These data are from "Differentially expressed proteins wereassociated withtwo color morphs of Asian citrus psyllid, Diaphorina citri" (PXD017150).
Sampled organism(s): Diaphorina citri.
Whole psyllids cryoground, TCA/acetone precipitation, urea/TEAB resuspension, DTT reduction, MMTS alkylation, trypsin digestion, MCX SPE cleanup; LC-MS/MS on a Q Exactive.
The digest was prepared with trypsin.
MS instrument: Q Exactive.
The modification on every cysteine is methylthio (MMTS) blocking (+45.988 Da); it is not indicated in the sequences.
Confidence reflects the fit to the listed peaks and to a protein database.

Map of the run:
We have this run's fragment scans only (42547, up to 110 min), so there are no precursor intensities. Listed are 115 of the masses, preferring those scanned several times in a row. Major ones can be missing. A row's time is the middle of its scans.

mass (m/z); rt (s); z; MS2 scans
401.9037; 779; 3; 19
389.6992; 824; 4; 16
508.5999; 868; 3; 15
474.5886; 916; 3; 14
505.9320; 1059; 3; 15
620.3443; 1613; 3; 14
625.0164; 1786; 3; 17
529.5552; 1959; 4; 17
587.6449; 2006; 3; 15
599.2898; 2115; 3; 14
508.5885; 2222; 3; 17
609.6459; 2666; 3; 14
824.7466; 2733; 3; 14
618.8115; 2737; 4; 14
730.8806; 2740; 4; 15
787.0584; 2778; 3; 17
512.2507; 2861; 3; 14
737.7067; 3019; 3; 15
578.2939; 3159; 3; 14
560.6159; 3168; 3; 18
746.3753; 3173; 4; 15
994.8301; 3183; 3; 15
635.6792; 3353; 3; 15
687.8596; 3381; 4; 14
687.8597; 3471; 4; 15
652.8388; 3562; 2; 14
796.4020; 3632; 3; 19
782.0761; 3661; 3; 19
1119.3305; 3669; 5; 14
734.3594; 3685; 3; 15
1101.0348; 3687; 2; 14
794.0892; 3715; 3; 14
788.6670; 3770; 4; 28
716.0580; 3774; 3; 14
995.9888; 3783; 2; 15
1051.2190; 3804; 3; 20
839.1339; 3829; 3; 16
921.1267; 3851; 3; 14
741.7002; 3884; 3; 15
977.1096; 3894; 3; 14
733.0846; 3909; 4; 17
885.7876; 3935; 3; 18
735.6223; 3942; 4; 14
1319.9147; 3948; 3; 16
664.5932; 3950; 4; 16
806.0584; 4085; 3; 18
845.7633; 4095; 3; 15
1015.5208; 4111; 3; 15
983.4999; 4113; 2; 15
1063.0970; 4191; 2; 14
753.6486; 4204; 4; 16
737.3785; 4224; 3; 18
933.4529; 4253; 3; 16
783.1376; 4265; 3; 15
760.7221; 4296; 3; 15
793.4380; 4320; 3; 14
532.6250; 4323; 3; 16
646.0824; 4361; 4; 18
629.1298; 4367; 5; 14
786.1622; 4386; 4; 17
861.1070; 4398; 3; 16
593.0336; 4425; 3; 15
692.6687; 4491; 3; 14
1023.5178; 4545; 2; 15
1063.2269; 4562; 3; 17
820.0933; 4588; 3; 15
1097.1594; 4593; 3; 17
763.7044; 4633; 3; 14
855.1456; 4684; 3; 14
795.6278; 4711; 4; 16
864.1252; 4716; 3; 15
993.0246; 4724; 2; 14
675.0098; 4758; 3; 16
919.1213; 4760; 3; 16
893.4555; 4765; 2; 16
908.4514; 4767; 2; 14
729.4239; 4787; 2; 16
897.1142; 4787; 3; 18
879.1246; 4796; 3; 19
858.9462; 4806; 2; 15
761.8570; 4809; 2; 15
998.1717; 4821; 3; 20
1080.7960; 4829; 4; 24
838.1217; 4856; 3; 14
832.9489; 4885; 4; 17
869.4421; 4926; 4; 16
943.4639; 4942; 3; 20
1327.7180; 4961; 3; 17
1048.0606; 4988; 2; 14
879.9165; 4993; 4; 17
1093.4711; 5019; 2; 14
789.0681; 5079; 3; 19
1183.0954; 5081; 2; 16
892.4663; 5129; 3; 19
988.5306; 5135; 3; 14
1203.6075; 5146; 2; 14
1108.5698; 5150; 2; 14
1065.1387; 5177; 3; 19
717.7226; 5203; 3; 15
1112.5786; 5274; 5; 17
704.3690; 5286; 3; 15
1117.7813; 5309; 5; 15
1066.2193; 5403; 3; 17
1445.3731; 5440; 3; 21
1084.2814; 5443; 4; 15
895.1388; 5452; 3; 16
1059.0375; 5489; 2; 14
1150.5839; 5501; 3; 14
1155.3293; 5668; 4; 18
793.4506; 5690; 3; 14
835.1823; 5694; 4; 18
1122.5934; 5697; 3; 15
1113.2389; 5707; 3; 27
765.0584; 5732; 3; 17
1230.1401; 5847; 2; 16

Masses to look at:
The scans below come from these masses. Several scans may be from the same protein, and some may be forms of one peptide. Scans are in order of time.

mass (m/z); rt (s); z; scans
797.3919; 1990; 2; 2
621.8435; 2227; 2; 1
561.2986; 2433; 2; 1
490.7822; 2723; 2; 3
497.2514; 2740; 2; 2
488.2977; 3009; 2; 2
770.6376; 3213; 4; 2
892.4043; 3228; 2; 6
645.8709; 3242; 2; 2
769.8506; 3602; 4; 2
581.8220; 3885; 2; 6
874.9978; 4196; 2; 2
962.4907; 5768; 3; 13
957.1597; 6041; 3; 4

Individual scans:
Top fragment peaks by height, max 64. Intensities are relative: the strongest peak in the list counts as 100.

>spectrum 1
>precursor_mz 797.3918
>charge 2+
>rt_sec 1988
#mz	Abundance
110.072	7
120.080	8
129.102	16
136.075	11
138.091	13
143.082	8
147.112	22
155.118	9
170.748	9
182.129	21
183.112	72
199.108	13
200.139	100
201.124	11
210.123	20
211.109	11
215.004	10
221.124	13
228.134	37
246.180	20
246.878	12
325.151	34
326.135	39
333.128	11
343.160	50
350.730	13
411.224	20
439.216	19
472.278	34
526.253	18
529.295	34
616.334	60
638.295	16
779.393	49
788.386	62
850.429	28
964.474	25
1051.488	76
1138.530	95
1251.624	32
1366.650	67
Putative IDs:
1. QVDLSSNAYSGPEVK | 99%
Marked peaks: y_1-H2O 129.102, Y immonium 136.075, y_1 147.112, internal LS-H2O 183.112, a_2 200.139, internal LS 201.124, b_2-H2O 210.123, b_2-NH3 211.109, b_2 228.134, y_2 246.180, b_3-H2O 325.151, b_3-NH3 326.135, b_3 343.160, b_4-NH3 439.216, y_4 472.278, y_10²⁺ 526.253, y_5 529.295, y_6 616.334, y_7 779.393, parent-H2O²⁺ 788.386, y_8 850.429, y_9 964.474, y_10 1051.488, y_11 1138.530, y_12 1251.624, y_13 1366.650

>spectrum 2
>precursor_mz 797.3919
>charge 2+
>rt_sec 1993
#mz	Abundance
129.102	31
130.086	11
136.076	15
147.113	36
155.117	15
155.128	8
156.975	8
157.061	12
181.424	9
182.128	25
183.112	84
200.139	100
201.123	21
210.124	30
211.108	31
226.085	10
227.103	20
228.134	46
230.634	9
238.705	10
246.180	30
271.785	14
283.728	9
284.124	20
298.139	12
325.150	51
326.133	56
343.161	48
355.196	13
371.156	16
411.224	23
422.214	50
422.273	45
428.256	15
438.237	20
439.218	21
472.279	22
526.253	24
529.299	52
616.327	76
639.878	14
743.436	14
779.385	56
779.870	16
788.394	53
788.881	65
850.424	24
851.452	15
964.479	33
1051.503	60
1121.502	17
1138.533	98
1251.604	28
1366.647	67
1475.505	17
Same precursor as scan 1 and at about the same time. Shared peaks include that scan's y_7, y_8, y_9, y_10, y_10²⁺, y_11, y_12 and y_13.
Putative IDs:
1. QVDLSSNAYSGPEVK | 99%
Marked peaks: y_1-H2O 129.102, y_1-NH3 130.086, Y immonium 136.076, y_1 147.113, internal LS-H2O 183.112, a_2 200.139, internal LS 201.123, b_2-H2O 210.124, b_2-NH3 211.108, internal PE 227.103, b_2 228.134, y_2 246.180, internal GPE 284.124, b_3-H2O 325.150, b_3-NH3 326.133, b_3 343.161, internal SGPE 371.156, b_4-H2O 438.237, b_4-NH3 439.218, y_4 472.279, y_10²⁺ 526.253, y_5 529.299, y_6 616.327, y_7 779.385, parent-H2O²⁺ 788.394, parent-NH3²⁺ 788.881, y_8 850.424, y_9 964.479, y_10 1051.503, y_11-NH3 1121.502, y_11 1138.533, y_12 1251.604, y_13 1366.647

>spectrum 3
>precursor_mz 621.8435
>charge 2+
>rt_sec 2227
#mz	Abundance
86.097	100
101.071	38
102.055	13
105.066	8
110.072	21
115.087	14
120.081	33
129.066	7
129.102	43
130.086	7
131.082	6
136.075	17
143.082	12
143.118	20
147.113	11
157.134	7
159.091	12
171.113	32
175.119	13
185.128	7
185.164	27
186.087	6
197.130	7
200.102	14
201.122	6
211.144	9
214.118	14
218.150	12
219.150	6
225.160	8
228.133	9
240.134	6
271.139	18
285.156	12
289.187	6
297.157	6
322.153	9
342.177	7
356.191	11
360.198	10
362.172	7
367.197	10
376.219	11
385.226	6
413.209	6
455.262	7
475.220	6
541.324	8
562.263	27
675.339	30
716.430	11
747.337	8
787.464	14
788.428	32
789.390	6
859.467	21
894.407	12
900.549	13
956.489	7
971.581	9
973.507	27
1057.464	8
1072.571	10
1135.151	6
Putative IDs:
1. VAVNALLSDNAR | 99%
Marked peaks: L/I immonium 86.097, a_2 143.118, b_2 171.113, y_1 175.119, internal AVN 285.156, internal AVNA 356.191, y_3 360.198, b_4-NH3 367.197, b_5 455.262, y_4 475.220, y_5 562.263, y_6 675.339, y_7 788.428, y_8 859.467, y_9-NH3 956.489, y_9 973.507, y_10 1072.571

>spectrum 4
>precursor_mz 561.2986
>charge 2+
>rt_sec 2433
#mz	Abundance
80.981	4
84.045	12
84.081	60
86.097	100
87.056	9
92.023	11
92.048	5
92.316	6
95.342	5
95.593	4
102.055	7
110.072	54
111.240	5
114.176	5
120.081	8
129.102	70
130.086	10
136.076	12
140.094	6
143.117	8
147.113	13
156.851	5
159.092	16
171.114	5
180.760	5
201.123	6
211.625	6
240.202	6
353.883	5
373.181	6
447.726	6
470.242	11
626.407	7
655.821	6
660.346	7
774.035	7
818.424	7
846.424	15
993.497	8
Putative IDs:
1. KFWVGGNWK | 90%
Marked peaks: K-NH3 immonium 84.081, N immonium 87.056, F immonium 120.081, y_1-H2O 129.102, y_1-NH3 130.086, y_1 147.113, W immonium 159.092, y_6 660.346, y_7 846.424, y_8 993.497

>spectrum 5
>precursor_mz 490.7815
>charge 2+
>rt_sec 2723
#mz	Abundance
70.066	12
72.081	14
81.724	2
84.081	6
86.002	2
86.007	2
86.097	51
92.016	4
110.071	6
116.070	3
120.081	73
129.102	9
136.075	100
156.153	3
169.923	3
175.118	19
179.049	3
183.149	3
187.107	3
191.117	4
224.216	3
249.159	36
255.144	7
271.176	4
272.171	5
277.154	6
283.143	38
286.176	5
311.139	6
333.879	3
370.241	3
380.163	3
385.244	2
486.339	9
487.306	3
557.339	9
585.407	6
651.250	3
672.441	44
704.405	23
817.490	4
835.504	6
Putative IDs:
1. YIFATLPR | 98%
Marked peaks: P immonium 70.066, L/I immonium 86.097, F immonium 120.081, Y immonium 136.075, y_1 175.118, a_2 249.159, y_2-NH3 255.144, y_2 272.171, b_2 277.154, internal ATL 286.176, y_5 557.339, y_6 704.405, y_7 817.490

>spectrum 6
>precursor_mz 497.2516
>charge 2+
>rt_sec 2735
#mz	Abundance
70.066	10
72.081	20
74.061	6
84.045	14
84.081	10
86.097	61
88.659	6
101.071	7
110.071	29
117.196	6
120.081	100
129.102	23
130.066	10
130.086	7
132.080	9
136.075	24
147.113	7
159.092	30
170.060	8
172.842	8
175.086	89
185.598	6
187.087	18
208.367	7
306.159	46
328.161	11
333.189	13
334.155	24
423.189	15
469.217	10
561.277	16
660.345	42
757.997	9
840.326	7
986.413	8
Putative IDs:
1. FWVGGNWK | 99%
Marked peaks: V immonium 72.081, K-NH3 immonium 84.081, F immonium 120.081, y_1-H2O 129.102, y_1-NH3 130.086, y_1 147.113, W immonium 159.092, a_2 306.159, internal VGGN 328.161, y_2 333.189, b_2 334.155, y_5 561.277, y_6 660.345

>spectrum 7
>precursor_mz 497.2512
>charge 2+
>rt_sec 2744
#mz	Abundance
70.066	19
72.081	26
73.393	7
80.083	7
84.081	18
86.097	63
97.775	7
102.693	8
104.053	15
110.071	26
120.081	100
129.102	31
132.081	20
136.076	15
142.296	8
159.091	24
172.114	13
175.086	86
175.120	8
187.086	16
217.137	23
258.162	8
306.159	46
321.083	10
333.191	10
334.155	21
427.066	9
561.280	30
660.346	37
The same precursor as scan 6 and at about the same time. Recurring here: that scan's b_2, y_2, y_5 and y_6.
Putative IDs:
1. FWVGGNWK | 90%
Marked peaks: V immonium 72.081, K-NH3 immonium 84.081, F immonium 120.081, y_1-H2O 129.102, W immonium 159.091, a_2 306.159, y_2 333.191, b_2 334.155, y_5 561.280, y_6 660.346

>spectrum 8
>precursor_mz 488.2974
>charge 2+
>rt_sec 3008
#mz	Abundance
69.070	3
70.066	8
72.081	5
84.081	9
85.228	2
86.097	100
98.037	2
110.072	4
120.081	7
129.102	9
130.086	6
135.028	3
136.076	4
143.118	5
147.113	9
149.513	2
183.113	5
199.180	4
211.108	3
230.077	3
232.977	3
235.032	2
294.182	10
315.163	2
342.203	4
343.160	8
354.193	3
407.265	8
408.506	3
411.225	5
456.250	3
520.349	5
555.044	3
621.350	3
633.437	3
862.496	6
Putative IDs:
1. LEVVQLFK | 98%
Marked peaks: V immonium 72.081, K-NH3 immonium 84.081, L/I immonium 86.097, F immonium 120.081, y_1-H2O 129.102, y_1-NH3 130.086, y_1 147.113, y_2 294.182, b_3 342.203, y_3 407.265, y_7 862.496

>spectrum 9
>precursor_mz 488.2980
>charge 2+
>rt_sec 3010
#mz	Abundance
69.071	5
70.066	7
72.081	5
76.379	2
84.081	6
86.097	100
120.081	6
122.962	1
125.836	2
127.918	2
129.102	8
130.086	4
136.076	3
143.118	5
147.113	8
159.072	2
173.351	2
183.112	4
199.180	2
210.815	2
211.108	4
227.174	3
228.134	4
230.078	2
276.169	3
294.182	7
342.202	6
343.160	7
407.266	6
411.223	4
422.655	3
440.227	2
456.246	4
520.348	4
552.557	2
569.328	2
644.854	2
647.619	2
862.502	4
Same precursor as scan 8 and at about the same time. The peaks in common include that scan's b_3, y_1, y_2, y_3 and y_7.
Putative IDs:
1. LEVVQLFK | 98%
Marked peaks: V immonium 72.081, K-NH3 immonium 84.081, L/I immonium 86.097, F immonium 120.081, y_1-H2O 129.102, y_1-NH3 130.086, y_1 147.113, internal VQ 228.134, y_2-H2O 276.169, y_2 294.182, b_3 342.202, y_3 407.266, internal EVVQ 456.246, b_5 569.328, y_7 862.502

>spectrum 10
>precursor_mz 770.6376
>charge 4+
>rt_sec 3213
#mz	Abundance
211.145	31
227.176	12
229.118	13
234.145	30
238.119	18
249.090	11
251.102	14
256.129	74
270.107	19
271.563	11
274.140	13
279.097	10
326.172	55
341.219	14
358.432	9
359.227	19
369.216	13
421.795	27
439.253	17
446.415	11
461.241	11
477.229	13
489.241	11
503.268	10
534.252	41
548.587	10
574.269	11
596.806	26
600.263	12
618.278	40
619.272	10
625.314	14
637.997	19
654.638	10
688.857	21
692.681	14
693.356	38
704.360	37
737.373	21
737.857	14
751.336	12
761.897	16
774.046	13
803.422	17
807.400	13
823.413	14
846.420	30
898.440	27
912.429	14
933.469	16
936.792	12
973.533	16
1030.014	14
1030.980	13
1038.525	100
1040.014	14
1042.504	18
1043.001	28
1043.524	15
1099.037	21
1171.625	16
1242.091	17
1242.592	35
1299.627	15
Putative IDs:
1. VSSLPIDYEPSSISLDHEHGLVAVGGADSK | 90%
Marked peaks: y_2 234.145, b_3-H2O 256.129, b_3 274.140, internal PID 326.172, internal GLVA 341.219, b_4-H2O 369.216, internal LPID 439.253, y_5 477.229, y_6 534.252, internal PIDYE 618.278, y_14²⁺ 688.857, y_21³⁺ 692.681, y_8 704.360, y_15-NH3²⁺ 737.857, y_9 803.422, y_17²⁺ 846.420, y_26³⁺ 898.440, y_11 973.533, y_21-NH3²⁺ 1030.014, y_21²⁺ 1038.525, y_24²⁺ 1242.091, y_24²⁺ iso1 1242.592

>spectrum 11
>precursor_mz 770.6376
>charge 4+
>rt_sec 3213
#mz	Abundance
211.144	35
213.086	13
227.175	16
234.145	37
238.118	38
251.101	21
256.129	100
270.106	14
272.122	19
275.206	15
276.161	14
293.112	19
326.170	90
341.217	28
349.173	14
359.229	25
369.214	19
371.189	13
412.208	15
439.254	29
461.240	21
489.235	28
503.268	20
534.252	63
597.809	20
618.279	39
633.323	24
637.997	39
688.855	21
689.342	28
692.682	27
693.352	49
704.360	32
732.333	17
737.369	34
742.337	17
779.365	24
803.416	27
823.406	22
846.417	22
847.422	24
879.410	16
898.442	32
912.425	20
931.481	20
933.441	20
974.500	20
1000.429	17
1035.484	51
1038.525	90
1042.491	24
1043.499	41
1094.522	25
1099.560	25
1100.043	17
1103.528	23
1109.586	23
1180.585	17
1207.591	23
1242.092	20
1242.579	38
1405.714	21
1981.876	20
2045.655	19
The same precursor as scan 10 and at about the same time. Shared peaks include scan 10's y_6, y_8, y_14²⁺, y_17²⁺, y_21²⁺, y_21³⁺, y_24²⁺ and y_26³⁺.
Putative IDs:
1. VSSLPIDYEPSSISLDHEHGLVAVGGADSK | 90%
Marked peaks: y_2 234.145, b_3-H2O 256.129, internal PID 326.170, internal GLVA 341.217, y_3 349.173, b_4-H2O 369.214, internal LPID 439.254, internal PIDY 489.235, y_6 534.252, internal PIDYE 618.279, y_7 633.323, y_14²⁺ 688.855, y_21³⁺ 692.682, y_8 704.360, y_17²⁺ 846.417, y_26³⁺ 898.442, y_21²⁺ 1038.525, y_22-NH3²⁺ 1094.522, y_24²⁺ 1242.092

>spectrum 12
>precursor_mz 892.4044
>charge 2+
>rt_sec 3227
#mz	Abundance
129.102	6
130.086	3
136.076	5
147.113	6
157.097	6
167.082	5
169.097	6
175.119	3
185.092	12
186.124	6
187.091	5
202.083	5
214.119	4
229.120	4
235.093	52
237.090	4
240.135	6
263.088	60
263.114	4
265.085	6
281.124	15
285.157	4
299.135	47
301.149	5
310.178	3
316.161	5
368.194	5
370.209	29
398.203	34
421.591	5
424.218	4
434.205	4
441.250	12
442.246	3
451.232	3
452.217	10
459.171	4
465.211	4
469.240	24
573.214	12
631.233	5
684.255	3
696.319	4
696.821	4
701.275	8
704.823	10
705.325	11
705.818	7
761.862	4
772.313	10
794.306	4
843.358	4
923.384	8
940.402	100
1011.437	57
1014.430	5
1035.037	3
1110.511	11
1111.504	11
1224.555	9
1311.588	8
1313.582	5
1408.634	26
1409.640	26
Putative IDs:
1. CLLPSNVAPAAQNCYK | 99%
Marked peaks: y_1-H2O 129.102, y_1-NH3 130.086, Y immonium 136.076, y_1 147.113, internal PS-CO 157.097, internal PS-H2O 167.082, internal AP 169.097, internal PS 185.092, internal NV-CO 186.124, internal SN 202.083, internal NV 214.119, a_2 235.093, internal APA 240.135, b_2 263.088, internal PSN-H2O 281.124, internal NVA 285.157, internal PSN 299.135, internal SNV 301.149, y_2 310.178, internal PAAQ 368.194, internal PSNV 398.203, y_3 459.171, internal PSNVA 469.240, y_4 573.214, internal PAAQNC 631.233, y_5-NH3 684.255, y_13-NH3²⁺ 696.319, y_13-NH3²⁺ iso1 696.821, y_5 701.275, y_13²⁺ 704.823, y_13²⁺ iso1 705.325, y_6 772.313, y_7 843.358, y_8-NH3 923.384, y_8 940.402, y_9 1011.437, y_10 1110.511, y_11 1224.555, y_12 1311.588, y_13 1408.634, y_13 iso1 1409.640

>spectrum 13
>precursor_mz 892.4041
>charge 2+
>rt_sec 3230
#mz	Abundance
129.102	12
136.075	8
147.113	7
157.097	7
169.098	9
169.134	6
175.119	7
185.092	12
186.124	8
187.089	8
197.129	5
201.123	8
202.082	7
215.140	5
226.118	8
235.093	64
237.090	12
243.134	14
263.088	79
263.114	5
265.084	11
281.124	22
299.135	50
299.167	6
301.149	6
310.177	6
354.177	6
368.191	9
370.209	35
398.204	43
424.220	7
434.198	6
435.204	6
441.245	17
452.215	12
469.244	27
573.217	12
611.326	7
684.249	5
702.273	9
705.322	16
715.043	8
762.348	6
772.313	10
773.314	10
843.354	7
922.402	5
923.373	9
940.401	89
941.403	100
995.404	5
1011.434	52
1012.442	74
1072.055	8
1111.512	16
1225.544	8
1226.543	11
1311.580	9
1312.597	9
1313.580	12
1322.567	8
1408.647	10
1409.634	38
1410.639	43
Same precursor as scan 12 and at about the same time. The peaks in common include that scan's y_2, y_4, y_6, y_7, y_8, y_9, y_12 and y_13.
Putative IDs:
1. CLLPSNVAPAAQNCYK | 99%
Marked peaks: y_1-H2O 129.102, Y immonium 136.075, y_1 147.113, a_2 235.093, b_2 263.088, internal PSN-H2O 281.124, internal PSN 299.135, internal SNV 301.149, y_2 310.177, internal PAAQ 368.191, internal PSNV 398.204, internal PSNVA 469.244, y_4 573.217, y_5-NH3 684.249, y_6 772.313, y_7 843.354, y_8-NH3 923.373, y_8 940.401, y_8 iso1 941.403, y_9 1011.434, y_12 1311.580, y_13 1408.647

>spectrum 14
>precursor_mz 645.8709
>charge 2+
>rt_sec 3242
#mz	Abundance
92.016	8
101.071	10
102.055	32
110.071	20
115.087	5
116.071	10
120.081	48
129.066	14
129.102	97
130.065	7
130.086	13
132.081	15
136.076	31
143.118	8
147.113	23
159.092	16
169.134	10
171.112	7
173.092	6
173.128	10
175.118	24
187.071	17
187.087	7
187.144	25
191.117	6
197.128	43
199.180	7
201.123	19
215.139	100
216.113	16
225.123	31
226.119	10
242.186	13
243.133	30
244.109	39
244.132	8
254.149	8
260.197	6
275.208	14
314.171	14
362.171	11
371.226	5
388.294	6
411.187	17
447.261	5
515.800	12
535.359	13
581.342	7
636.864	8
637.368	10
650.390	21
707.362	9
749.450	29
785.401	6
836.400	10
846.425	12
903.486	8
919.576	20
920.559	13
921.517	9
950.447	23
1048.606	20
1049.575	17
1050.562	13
Putative IDs:
1. EIEGIVDFLKK | 99%
Marked peaks: a_1 102.055, F immonium 120.081, y_1-H2O 129.102, y_1-NH3 130.086, internal GI-CO 143.118, y_1 147.113, internal GI 171.112, internal EG 187.071, a_2 215.139, b_2-H2O 225.123, internal LK 242.186, b_2 243.133, y_2 275.208, internal VDF 362.171, y_3 388.294, b_4-H2O 411.187, y_9-H2O²⁺ 515.800, y_4 535.359, y_10²⁺ 581.342, parent-H2O²⁺ 636.864, parent-NH3²⁺ 637.368, y_5 650.390, y_6 749.450, y_8 919.576, y_9 1048.606

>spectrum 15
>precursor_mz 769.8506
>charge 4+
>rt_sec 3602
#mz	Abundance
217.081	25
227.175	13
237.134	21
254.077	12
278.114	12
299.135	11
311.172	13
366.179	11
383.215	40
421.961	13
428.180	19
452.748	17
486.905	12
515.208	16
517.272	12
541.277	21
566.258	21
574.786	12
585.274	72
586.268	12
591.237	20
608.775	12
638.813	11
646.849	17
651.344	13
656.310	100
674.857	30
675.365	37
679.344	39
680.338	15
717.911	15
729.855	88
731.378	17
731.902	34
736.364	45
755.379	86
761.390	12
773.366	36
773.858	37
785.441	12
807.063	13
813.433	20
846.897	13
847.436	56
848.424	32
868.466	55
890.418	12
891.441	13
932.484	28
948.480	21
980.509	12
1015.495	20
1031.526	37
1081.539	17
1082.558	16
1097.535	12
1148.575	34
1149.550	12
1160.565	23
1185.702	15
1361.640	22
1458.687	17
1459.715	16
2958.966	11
Putative IDs:
1. AELDHLGPVTDCSFSPSNEYLVASDAHR | 99%
Marked peaks: internal TD 217.081, internal PSN 299.135, internal LDH 366.179, y_3 383.215, internal PSNE 428.180, y_13³⁺ 486.905, b_10²⁺ 517.272, b_5 566.258, b_11²⁺ 574.786, y_5 585.274, internal PSNEY 591.237, a_6 651.344, y_6 656.310, b_6 679.344, y_13²⁺ 729.855, b_7 736.364, y_7 755.379, y_14²⁺ 773.366, y_15²⁺ 846.897, y_8 868.466, y_16²⁺ 890.418, b_9 932.484, y_9 1031.526, b_11 1148.575, y_10 1160.565, y_12 1361.640, y_13 1458.687

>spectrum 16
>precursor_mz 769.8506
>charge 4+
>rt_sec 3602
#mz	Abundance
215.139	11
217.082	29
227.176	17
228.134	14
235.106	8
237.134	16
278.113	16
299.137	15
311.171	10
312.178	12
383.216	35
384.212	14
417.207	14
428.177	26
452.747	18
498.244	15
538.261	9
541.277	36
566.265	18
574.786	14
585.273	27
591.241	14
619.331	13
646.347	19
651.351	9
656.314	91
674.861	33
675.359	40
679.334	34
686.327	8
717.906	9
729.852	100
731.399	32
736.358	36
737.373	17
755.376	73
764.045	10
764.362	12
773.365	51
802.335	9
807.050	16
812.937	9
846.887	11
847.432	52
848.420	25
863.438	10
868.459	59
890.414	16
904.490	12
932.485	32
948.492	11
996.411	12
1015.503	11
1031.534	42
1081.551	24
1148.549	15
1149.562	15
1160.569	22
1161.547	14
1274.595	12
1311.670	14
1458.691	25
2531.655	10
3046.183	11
The same precursor as scan 15 and at about the same time. Shared peaks include scan 15's y_8, y_9, y_10, y_13, y_13²⁺, y_14²⁺, y_15²⁺ and y_16²⁺.
Putative IDs:
1. AELDHLGPVTDCSFSPSNEYLVASDAHR | 99%
Marked peaks: internal TD 217.082, internal SF 235.106, internal PSN 299.137, y_2 312.178, y_3 383.216, b_8²⁺ 417.207, internal PSNE 428.177, y_4 498.244, a_5 538.261, b_5 566.265, b_11²⁺ 574.786, y_5 585.273, internal PSNEY 591.241, y_6 656.314, b_6 679.334, y_13²⁺ 729.852, b_7 736.358, y_7-H2O 737.373, y_7 755.376, y_14-H2O²⁺ 764.362, y_14²⁺ 773.365, y_15²⁺ 846.887, y_8 868.459, y_16²⁺ 890.414, a_9 904.490, b_9 932.485, b_10-H2O 1015.503, y_9 1031.534, b_11 1148.549, b_11 iso1 1149.562, y_10 1160.569, y_11 1274.595, y_13 1458.691

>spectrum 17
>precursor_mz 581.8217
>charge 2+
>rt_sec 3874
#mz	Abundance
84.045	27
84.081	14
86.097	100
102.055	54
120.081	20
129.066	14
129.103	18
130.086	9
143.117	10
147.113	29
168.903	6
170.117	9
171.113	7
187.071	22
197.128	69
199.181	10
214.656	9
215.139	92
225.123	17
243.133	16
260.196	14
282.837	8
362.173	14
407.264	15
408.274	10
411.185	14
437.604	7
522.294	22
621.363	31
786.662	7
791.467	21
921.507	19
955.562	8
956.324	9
Compared with scan 14, this peptide measures about 128.10 Da lighter. Shared peaks include that scan's b_2 and y_1. Shifted by that mass: that scan's y_3 to 260.196 (y_2 here), y_4 to 407.264 (y_3 here), y_5 to 522.294 (y_4 here), y_6 to 621.363 (y_5 here), y_8 to 791.467 (y_7 here).
Putative IDs:
1. EIEGIVDFLK | 99%
Marked peaks: E-H2O immonium 84.045, K-NH3 immonium 84.081, L/I immonium 86.097, a_1 102.055, F immonium 120.081, y_1-H2O 129.103, y_1-NH3 130.086, internal GI-CO 143.117, y_1 147.113, internal GI 171.113, internal EG 187.071, a_2 215.139, b_2-H2O 225.123, b_2 243.133, y_2 260.196, internal VDF 362.173, y_3 407.264, b_4-H2O 411.185, y_4 522.294, y_5 621.363, y_7 791.467

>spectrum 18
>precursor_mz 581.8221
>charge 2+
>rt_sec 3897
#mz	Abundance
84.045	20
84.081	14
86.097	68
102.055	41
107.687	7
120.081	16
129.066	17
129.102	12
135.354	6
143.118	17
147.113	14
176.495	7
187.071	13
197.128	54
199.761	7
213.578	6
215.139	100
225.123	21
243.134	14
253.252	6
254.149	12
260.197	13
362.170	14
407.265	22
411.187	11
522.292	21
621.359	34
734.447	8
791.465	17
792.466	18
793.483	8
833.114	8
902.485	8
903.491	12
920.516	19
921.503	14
Same precursor as scan 17 and at about the same time. The peaks in common include scan 17's b_2, y_1, y_2, y_3, y_4, y_5 and y_7.
Putative IDs:
1. EIEGIVDFLK | 99%
Marked peaks: E-H2O immonium 84.045, K-NH3 immonium 84.081, L/I immonium 86.097, a_1 102.055, F immonium 120.081, y_1-H2O 129.102, y_1 147.113, internal EG 187.071, a_2 215.139, b_2-H2O 225.123, b_2 243.134, y_2 260.197, internal VDF 362.170, y_3 407.265, b_4-H2O 411.187, y_4 522.292, y_5 621.359, y_6 734.447, y_7 791.465, y_7 iso1 792.466, y_8 920.516

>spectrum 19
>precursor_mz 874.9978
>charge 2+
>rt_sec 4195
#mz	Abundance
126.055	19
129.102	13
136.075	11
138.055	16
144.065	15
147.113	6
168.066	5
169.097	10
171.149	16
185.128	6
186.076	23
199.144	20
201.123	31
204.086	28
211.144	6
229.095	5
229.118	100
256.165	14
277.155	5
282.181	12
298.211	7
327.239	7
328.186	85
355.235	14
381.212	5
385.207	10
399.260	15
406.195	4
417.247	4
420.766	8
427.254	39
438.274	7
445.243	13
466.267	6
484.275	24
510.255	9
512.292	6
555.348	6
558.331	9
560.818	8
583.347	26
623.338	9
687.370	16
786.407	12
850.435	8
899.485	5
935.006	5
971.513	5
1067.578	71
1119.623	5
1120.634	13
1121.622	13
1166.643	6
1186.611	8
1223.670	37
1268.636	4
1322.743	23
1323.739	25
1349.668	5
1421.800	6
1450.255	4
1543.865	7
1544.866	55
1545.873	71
Putative IDs:
1. VEVVVGVPAIYLEYAK | 99%
Marked peaks: y_1-H2O 129.102, Y immonium 136.075, y_1 147.113, internal PA 169.097, internal VV-CO 171.149, internal AI 185.128, internal VV 199.144, a_2 201.123, b_2 229.118, internal VVG 256.165, internal IY 277.155, internal PAI 282.181, internal VVV 298.211, b_3 328.186, internal VVVG 355.235, y_3 381.212, a_4 399.260, internal YLE 406.195, b_4 427.254, internal PAIY 445.243, y_4 510.255, a_6 555.348, internal PAIYL 558.331, b_6 583.347, y_5 623.338, internal PAIYLE 687.370, y_6 786.407, y_7 899.485, y_9 1067.578, y_10 1166.643, y_11 1223.670, y_12 1322.743, y_12 iso1 1323.739, y_13 1421.800

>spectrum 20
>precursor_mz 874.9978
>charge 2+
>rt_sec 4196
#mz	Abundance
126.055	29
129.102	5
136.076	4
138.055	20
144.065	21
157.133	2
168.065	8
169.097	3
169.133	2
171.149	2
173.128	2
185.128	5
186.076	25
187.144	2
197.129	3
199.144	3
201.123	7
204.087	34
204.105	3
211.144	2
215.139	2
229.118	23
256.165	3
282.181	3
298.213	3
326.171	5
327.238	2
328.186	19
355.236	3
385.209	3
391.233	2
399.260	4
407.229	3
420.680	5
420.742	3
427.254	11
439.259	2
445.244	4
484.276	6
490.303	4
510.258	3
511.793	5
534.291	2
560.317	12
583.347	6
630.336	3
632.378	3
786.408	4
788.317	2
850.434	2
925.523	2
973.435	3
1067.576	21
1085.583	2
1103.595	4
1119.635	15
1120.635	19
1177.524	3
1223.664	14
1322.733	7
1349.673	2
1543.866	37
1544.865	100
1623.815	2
Same precursor as scan 19 and at about the same time. The peaks in common include scan 19's b_3, b_4, b_6, y_4, y_6, y_9, y_11 and y_12.
Putative IDs:
1. VEVVVGVPAIYLEYAK | 99%
Marked peaks: y_1-H2O 129.102, Y immonium 136.076, a_2 201.123, b_2 229.118, internal VVG 256.165, internal PAI 282.181, internal VVV 298.213, b_3 328.186, internal VVVG 355.236, a_4 399.260, b_4 427.254, internal PAIY 445.244, y_4 510.258, y_9²⁺ 534.291, b_6 583.347, y_6 786.408, y_9 1067.576, y_11 1223.664, y_12 1322.733

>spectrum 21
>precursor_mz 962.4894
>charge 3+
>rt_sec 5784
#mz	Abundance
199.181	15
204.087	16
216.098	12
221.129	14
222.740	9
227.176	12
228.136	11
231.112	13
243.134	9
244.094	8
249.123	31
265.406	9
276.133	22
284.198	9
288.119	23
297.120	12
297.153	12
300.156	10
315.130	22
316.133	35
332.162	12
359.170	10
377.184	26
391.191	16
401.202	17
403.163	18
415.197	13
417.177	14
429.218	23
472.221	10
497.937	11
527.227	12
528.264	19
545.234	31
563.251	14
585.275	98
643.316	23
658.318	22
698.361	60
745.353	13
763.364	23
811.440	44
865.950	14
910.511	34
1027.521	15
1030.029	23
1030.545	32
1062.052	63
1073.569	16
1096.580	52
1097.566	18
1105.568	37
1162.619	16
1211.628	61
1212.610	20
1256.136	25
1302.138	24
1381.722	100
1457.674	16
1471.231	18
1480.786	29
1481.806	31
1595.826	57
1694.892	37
Putative IDs:
1. GAFTGELSPAM(ox)LVDVGIDWVILGHSER | 99%
Marked peaks: internal IL-CO 199.181, internal FT-CO 221.129, internal IL 227.176, internal FT-H2O 231.112, internal EL 243.134, internal FT 249.123, b_3 276.133, internal ILG 284.198, internal TGE 288.119, internal GEL 300.156, internal PAM(ox) 316.133, internal AM(ox)L 332.162, b_4-H2O 359.170, b_4 377.184, y_3 391.191, internal TGEL 401.202, internal SPAM(ox) 403.163, internal IDW 415.197, internal PAM(ox)L 429.218, internal GIDW 472.221, b_6-H2O 545.234, b_6 563.251, y_5 585.275, internal PAM(ox)LVD 643.316, b_7-H2O 658.318, y_6 698.361, b_8-H2O 745.353, b_8 763.364, y_7 811.440, y_8 910.511, y_19²⁺ 1062.052, y_20-CH4SO²⁺ 1073.569, y_9 1096.580, y_20²⁺ 1105.568, y_10 1211.628, y_12 1381.722, y_13 1480.786, y_14 1595.826, y_15 1694.892

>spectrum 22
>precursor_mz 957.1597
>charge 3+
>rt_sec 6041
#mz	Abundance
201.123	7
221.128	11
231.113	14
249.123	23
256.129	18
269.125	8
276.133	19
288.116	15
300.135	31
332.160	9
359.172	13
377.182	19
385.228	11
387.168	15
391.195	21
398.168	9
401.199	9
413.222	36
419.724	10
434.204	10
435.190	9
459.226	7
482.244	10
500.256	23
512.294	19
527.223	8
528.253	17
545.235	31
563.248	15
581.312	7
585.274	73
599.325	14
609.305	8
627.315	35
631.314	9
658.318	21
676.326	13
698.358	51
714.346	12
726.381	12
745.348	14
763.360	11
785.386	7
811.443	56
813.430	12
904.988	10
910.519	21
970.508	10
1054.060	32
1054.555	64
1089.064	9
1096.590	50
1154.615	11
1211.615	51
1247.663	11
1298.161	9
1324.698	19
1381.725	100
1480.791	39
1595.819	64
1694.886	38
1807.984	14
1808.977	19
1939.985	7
Compared with scan 21, this peptide measures about 15.99 Da lighter. Shared peaks include scan 21's y_7, y_8, y_9, y_10, y_12, y_13, y_14 and y_15. Moved by the same mass, divided by the ion's charge: scan 21's y_19²⁺ to 1054.060.
Putative IDs:
1. GAFTGELSPAMLVDVGIDWVILGHSER | 99%
Marked peaks: internal LS 201.123, internal FT-CO 221.128, internal FT-H2O 231.113, internal FT 249.123, internal SPA 256.129, b_3 276.133, b_4-H2O 359.172, b_4 377.182, internal SPAM 387.168, y_3 391.195, internal PAML 413.222, b_5 434.204, internal FTGE 435.190, internal MLVD 459.226, internal PAMLV 512.294, y_4 528.253, b_6-H2O 545.235, b_6 563.248, y_5 585.274, internal PAMLVD 627.315, b_7-H2O 658.318, b_7 676.326, y_6 698.358, b_8-H2O 745.348, b_8 763.360, y_7 811.443, y_8 910.519, y_19²⁺ 1054.060, y_19²⁺ iso1 1054.555, y_20-NH3²⁺ 1089.064, y_9 1096.590, y_10 1211.615, y_11 1324.698, y_12 1381.725, y_13 1480.791, y_14 1595.819, y_15 1694.886, y_16 1807.984, y_16 iso1 1808.977

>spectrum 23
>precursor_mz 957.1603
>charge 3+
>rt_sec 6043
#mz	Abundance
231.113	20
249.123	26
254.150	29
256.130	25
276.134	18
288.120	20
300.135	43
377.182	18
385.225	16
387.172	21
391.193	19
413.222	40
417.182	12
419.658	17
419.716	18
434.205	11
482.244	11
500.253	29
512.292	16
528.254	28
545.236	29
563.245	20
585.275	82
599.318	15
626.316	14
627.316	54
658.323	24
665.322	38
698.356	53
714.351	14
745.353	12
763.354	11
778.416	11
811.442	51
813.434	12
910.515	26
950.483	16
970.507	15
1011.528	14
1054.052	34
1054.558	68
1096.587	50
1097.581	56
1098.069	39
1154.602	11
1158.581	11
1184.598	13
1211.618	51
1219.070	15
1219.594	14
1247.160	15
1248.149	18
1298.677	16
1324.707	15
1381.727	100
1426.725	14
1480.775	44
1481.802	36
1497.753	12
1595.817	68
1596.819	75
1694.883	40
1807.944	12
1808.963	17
The same precursor as scan 22 and at about the same time. Recurring here: scan 22's y_9, y_10, y_11, y_12, y_13, y_14, y_15 and y_19²⁺.
Putative IDs:
1. GAFTGELSPAMLVDVGIDWVILGHSER | 99%
Marked peaks: internal FT-H2O 231.113, internal FT 249.123, internal SPA 256.130, b_3 276.134, internal TGE 288.120, internal PAM 300.135, b_4 377.182, internal SPAM 387.172, y_3 391.193, internal PAML 413.222, b_5 434.205, internal PAMLV 512.292, y_4 528.254, b_6-H2O 545.236, b_6 563.245, y_5 585.275, internal PAMLVD 627.316, b_7-H2O 658.323, y_6 698.356, b_8-H2O 745.353, b_8 763.354, y_7 811.442, y_8 910.515, y_19²⁺ 1054.052, y_19²⁺ iso1 1054.558, y_9 1096.587, y_20²⁺ 1097.581, y_10 1211.618, y_23²⁺ 1247.160, y_11 1324.707, y_12 1381.727, y_13 1480.775, y_14 1595.817, y_14 iso1 1596.819, y_15 1694.883, y_16 1807.944

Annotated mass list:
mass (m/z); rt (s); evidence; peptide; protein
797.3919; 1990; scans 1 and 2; QVDLSSNAYSGPEVK; Actin-interacting protein 1 (A0A3Q0J2I3)
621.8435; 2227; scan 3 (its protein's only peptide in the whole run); VAVNALLSDNAR; Uncharacterized protein LOC103523026 (A0A1S3DQN5) (rests on one peptide)
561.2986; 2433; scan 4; KFWVGGNWK; Triosephosphate isomerase (A0A1S4EEH3)
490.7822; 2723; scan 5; YIFATLPR; Actin-interacting protein 1 (A0A3Q0J2I3)
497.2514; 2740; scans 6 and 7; FWVGGNWK; Triosephosphate isomerase (A0A1S4EEH3)
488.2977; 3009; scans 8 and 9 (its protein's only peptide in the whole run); LEVVQLFK; WD repeat-containing protein 35 (A0A3Q0IRV8) (rests on one peptide)
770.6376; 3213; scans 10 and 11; VSSLPIDYEPSSISLDHEHGLVAVGGADSK; Actin-interacting protein 1 (A0A3Q0J2I3)
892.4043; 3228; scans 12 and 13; CLLPSNVAPAAQNCYK; Triosephosphate isomerase (A0A1S4EEH3)
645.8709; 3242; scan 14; EIEGIVDFLKK; Triosephosphate isomerase (A0A1S4EEH3)
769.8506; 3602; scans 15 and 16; AELDHLGPVTDCSFSPSNEYLVASDAHR; Actin-interacting protein 1 (A0A3Q0J2I3)
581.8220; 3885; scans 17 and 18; EIEGIVDFLK; Triosephosphate isomerase (A0A1S4EEH3)
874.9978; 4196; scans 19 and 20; VEVVVGVPAIYLEYAK; Triosephosphate isomerase (A0A1S4EEH3)
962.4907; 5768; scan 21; GAFTGELSPAM(ox)LVDVGIDWVILGHSER; Triosephosphate isomerase (A0A1S4EEH3)
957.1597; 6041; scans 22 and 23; GAFTGELSPAMLVDVGIDWVILGHSER; Triosephosphate isomerase (A0A1S4EEH3)

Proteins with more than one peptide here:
- Scans 1, 2, 5, 10, 11, 15 and 16: 4 peptides of Actin-interacting protein 1 (LOC103511660, A0A3Q0J2I3). These scans cover residues 7-14, 395-409, 441-470 and 485-512 of its 609 residues.
- Scans 4, 6, 7, 12, 13, 14, 17, 18, 19, 20, 21, 22 and 23: 7 peptides of Triosephosphate isomerase (LOC103511512, A0A1S4EEH3). These scans cover residues 4-12, 19-29, 36-67 and 71-97 of its 149 residues.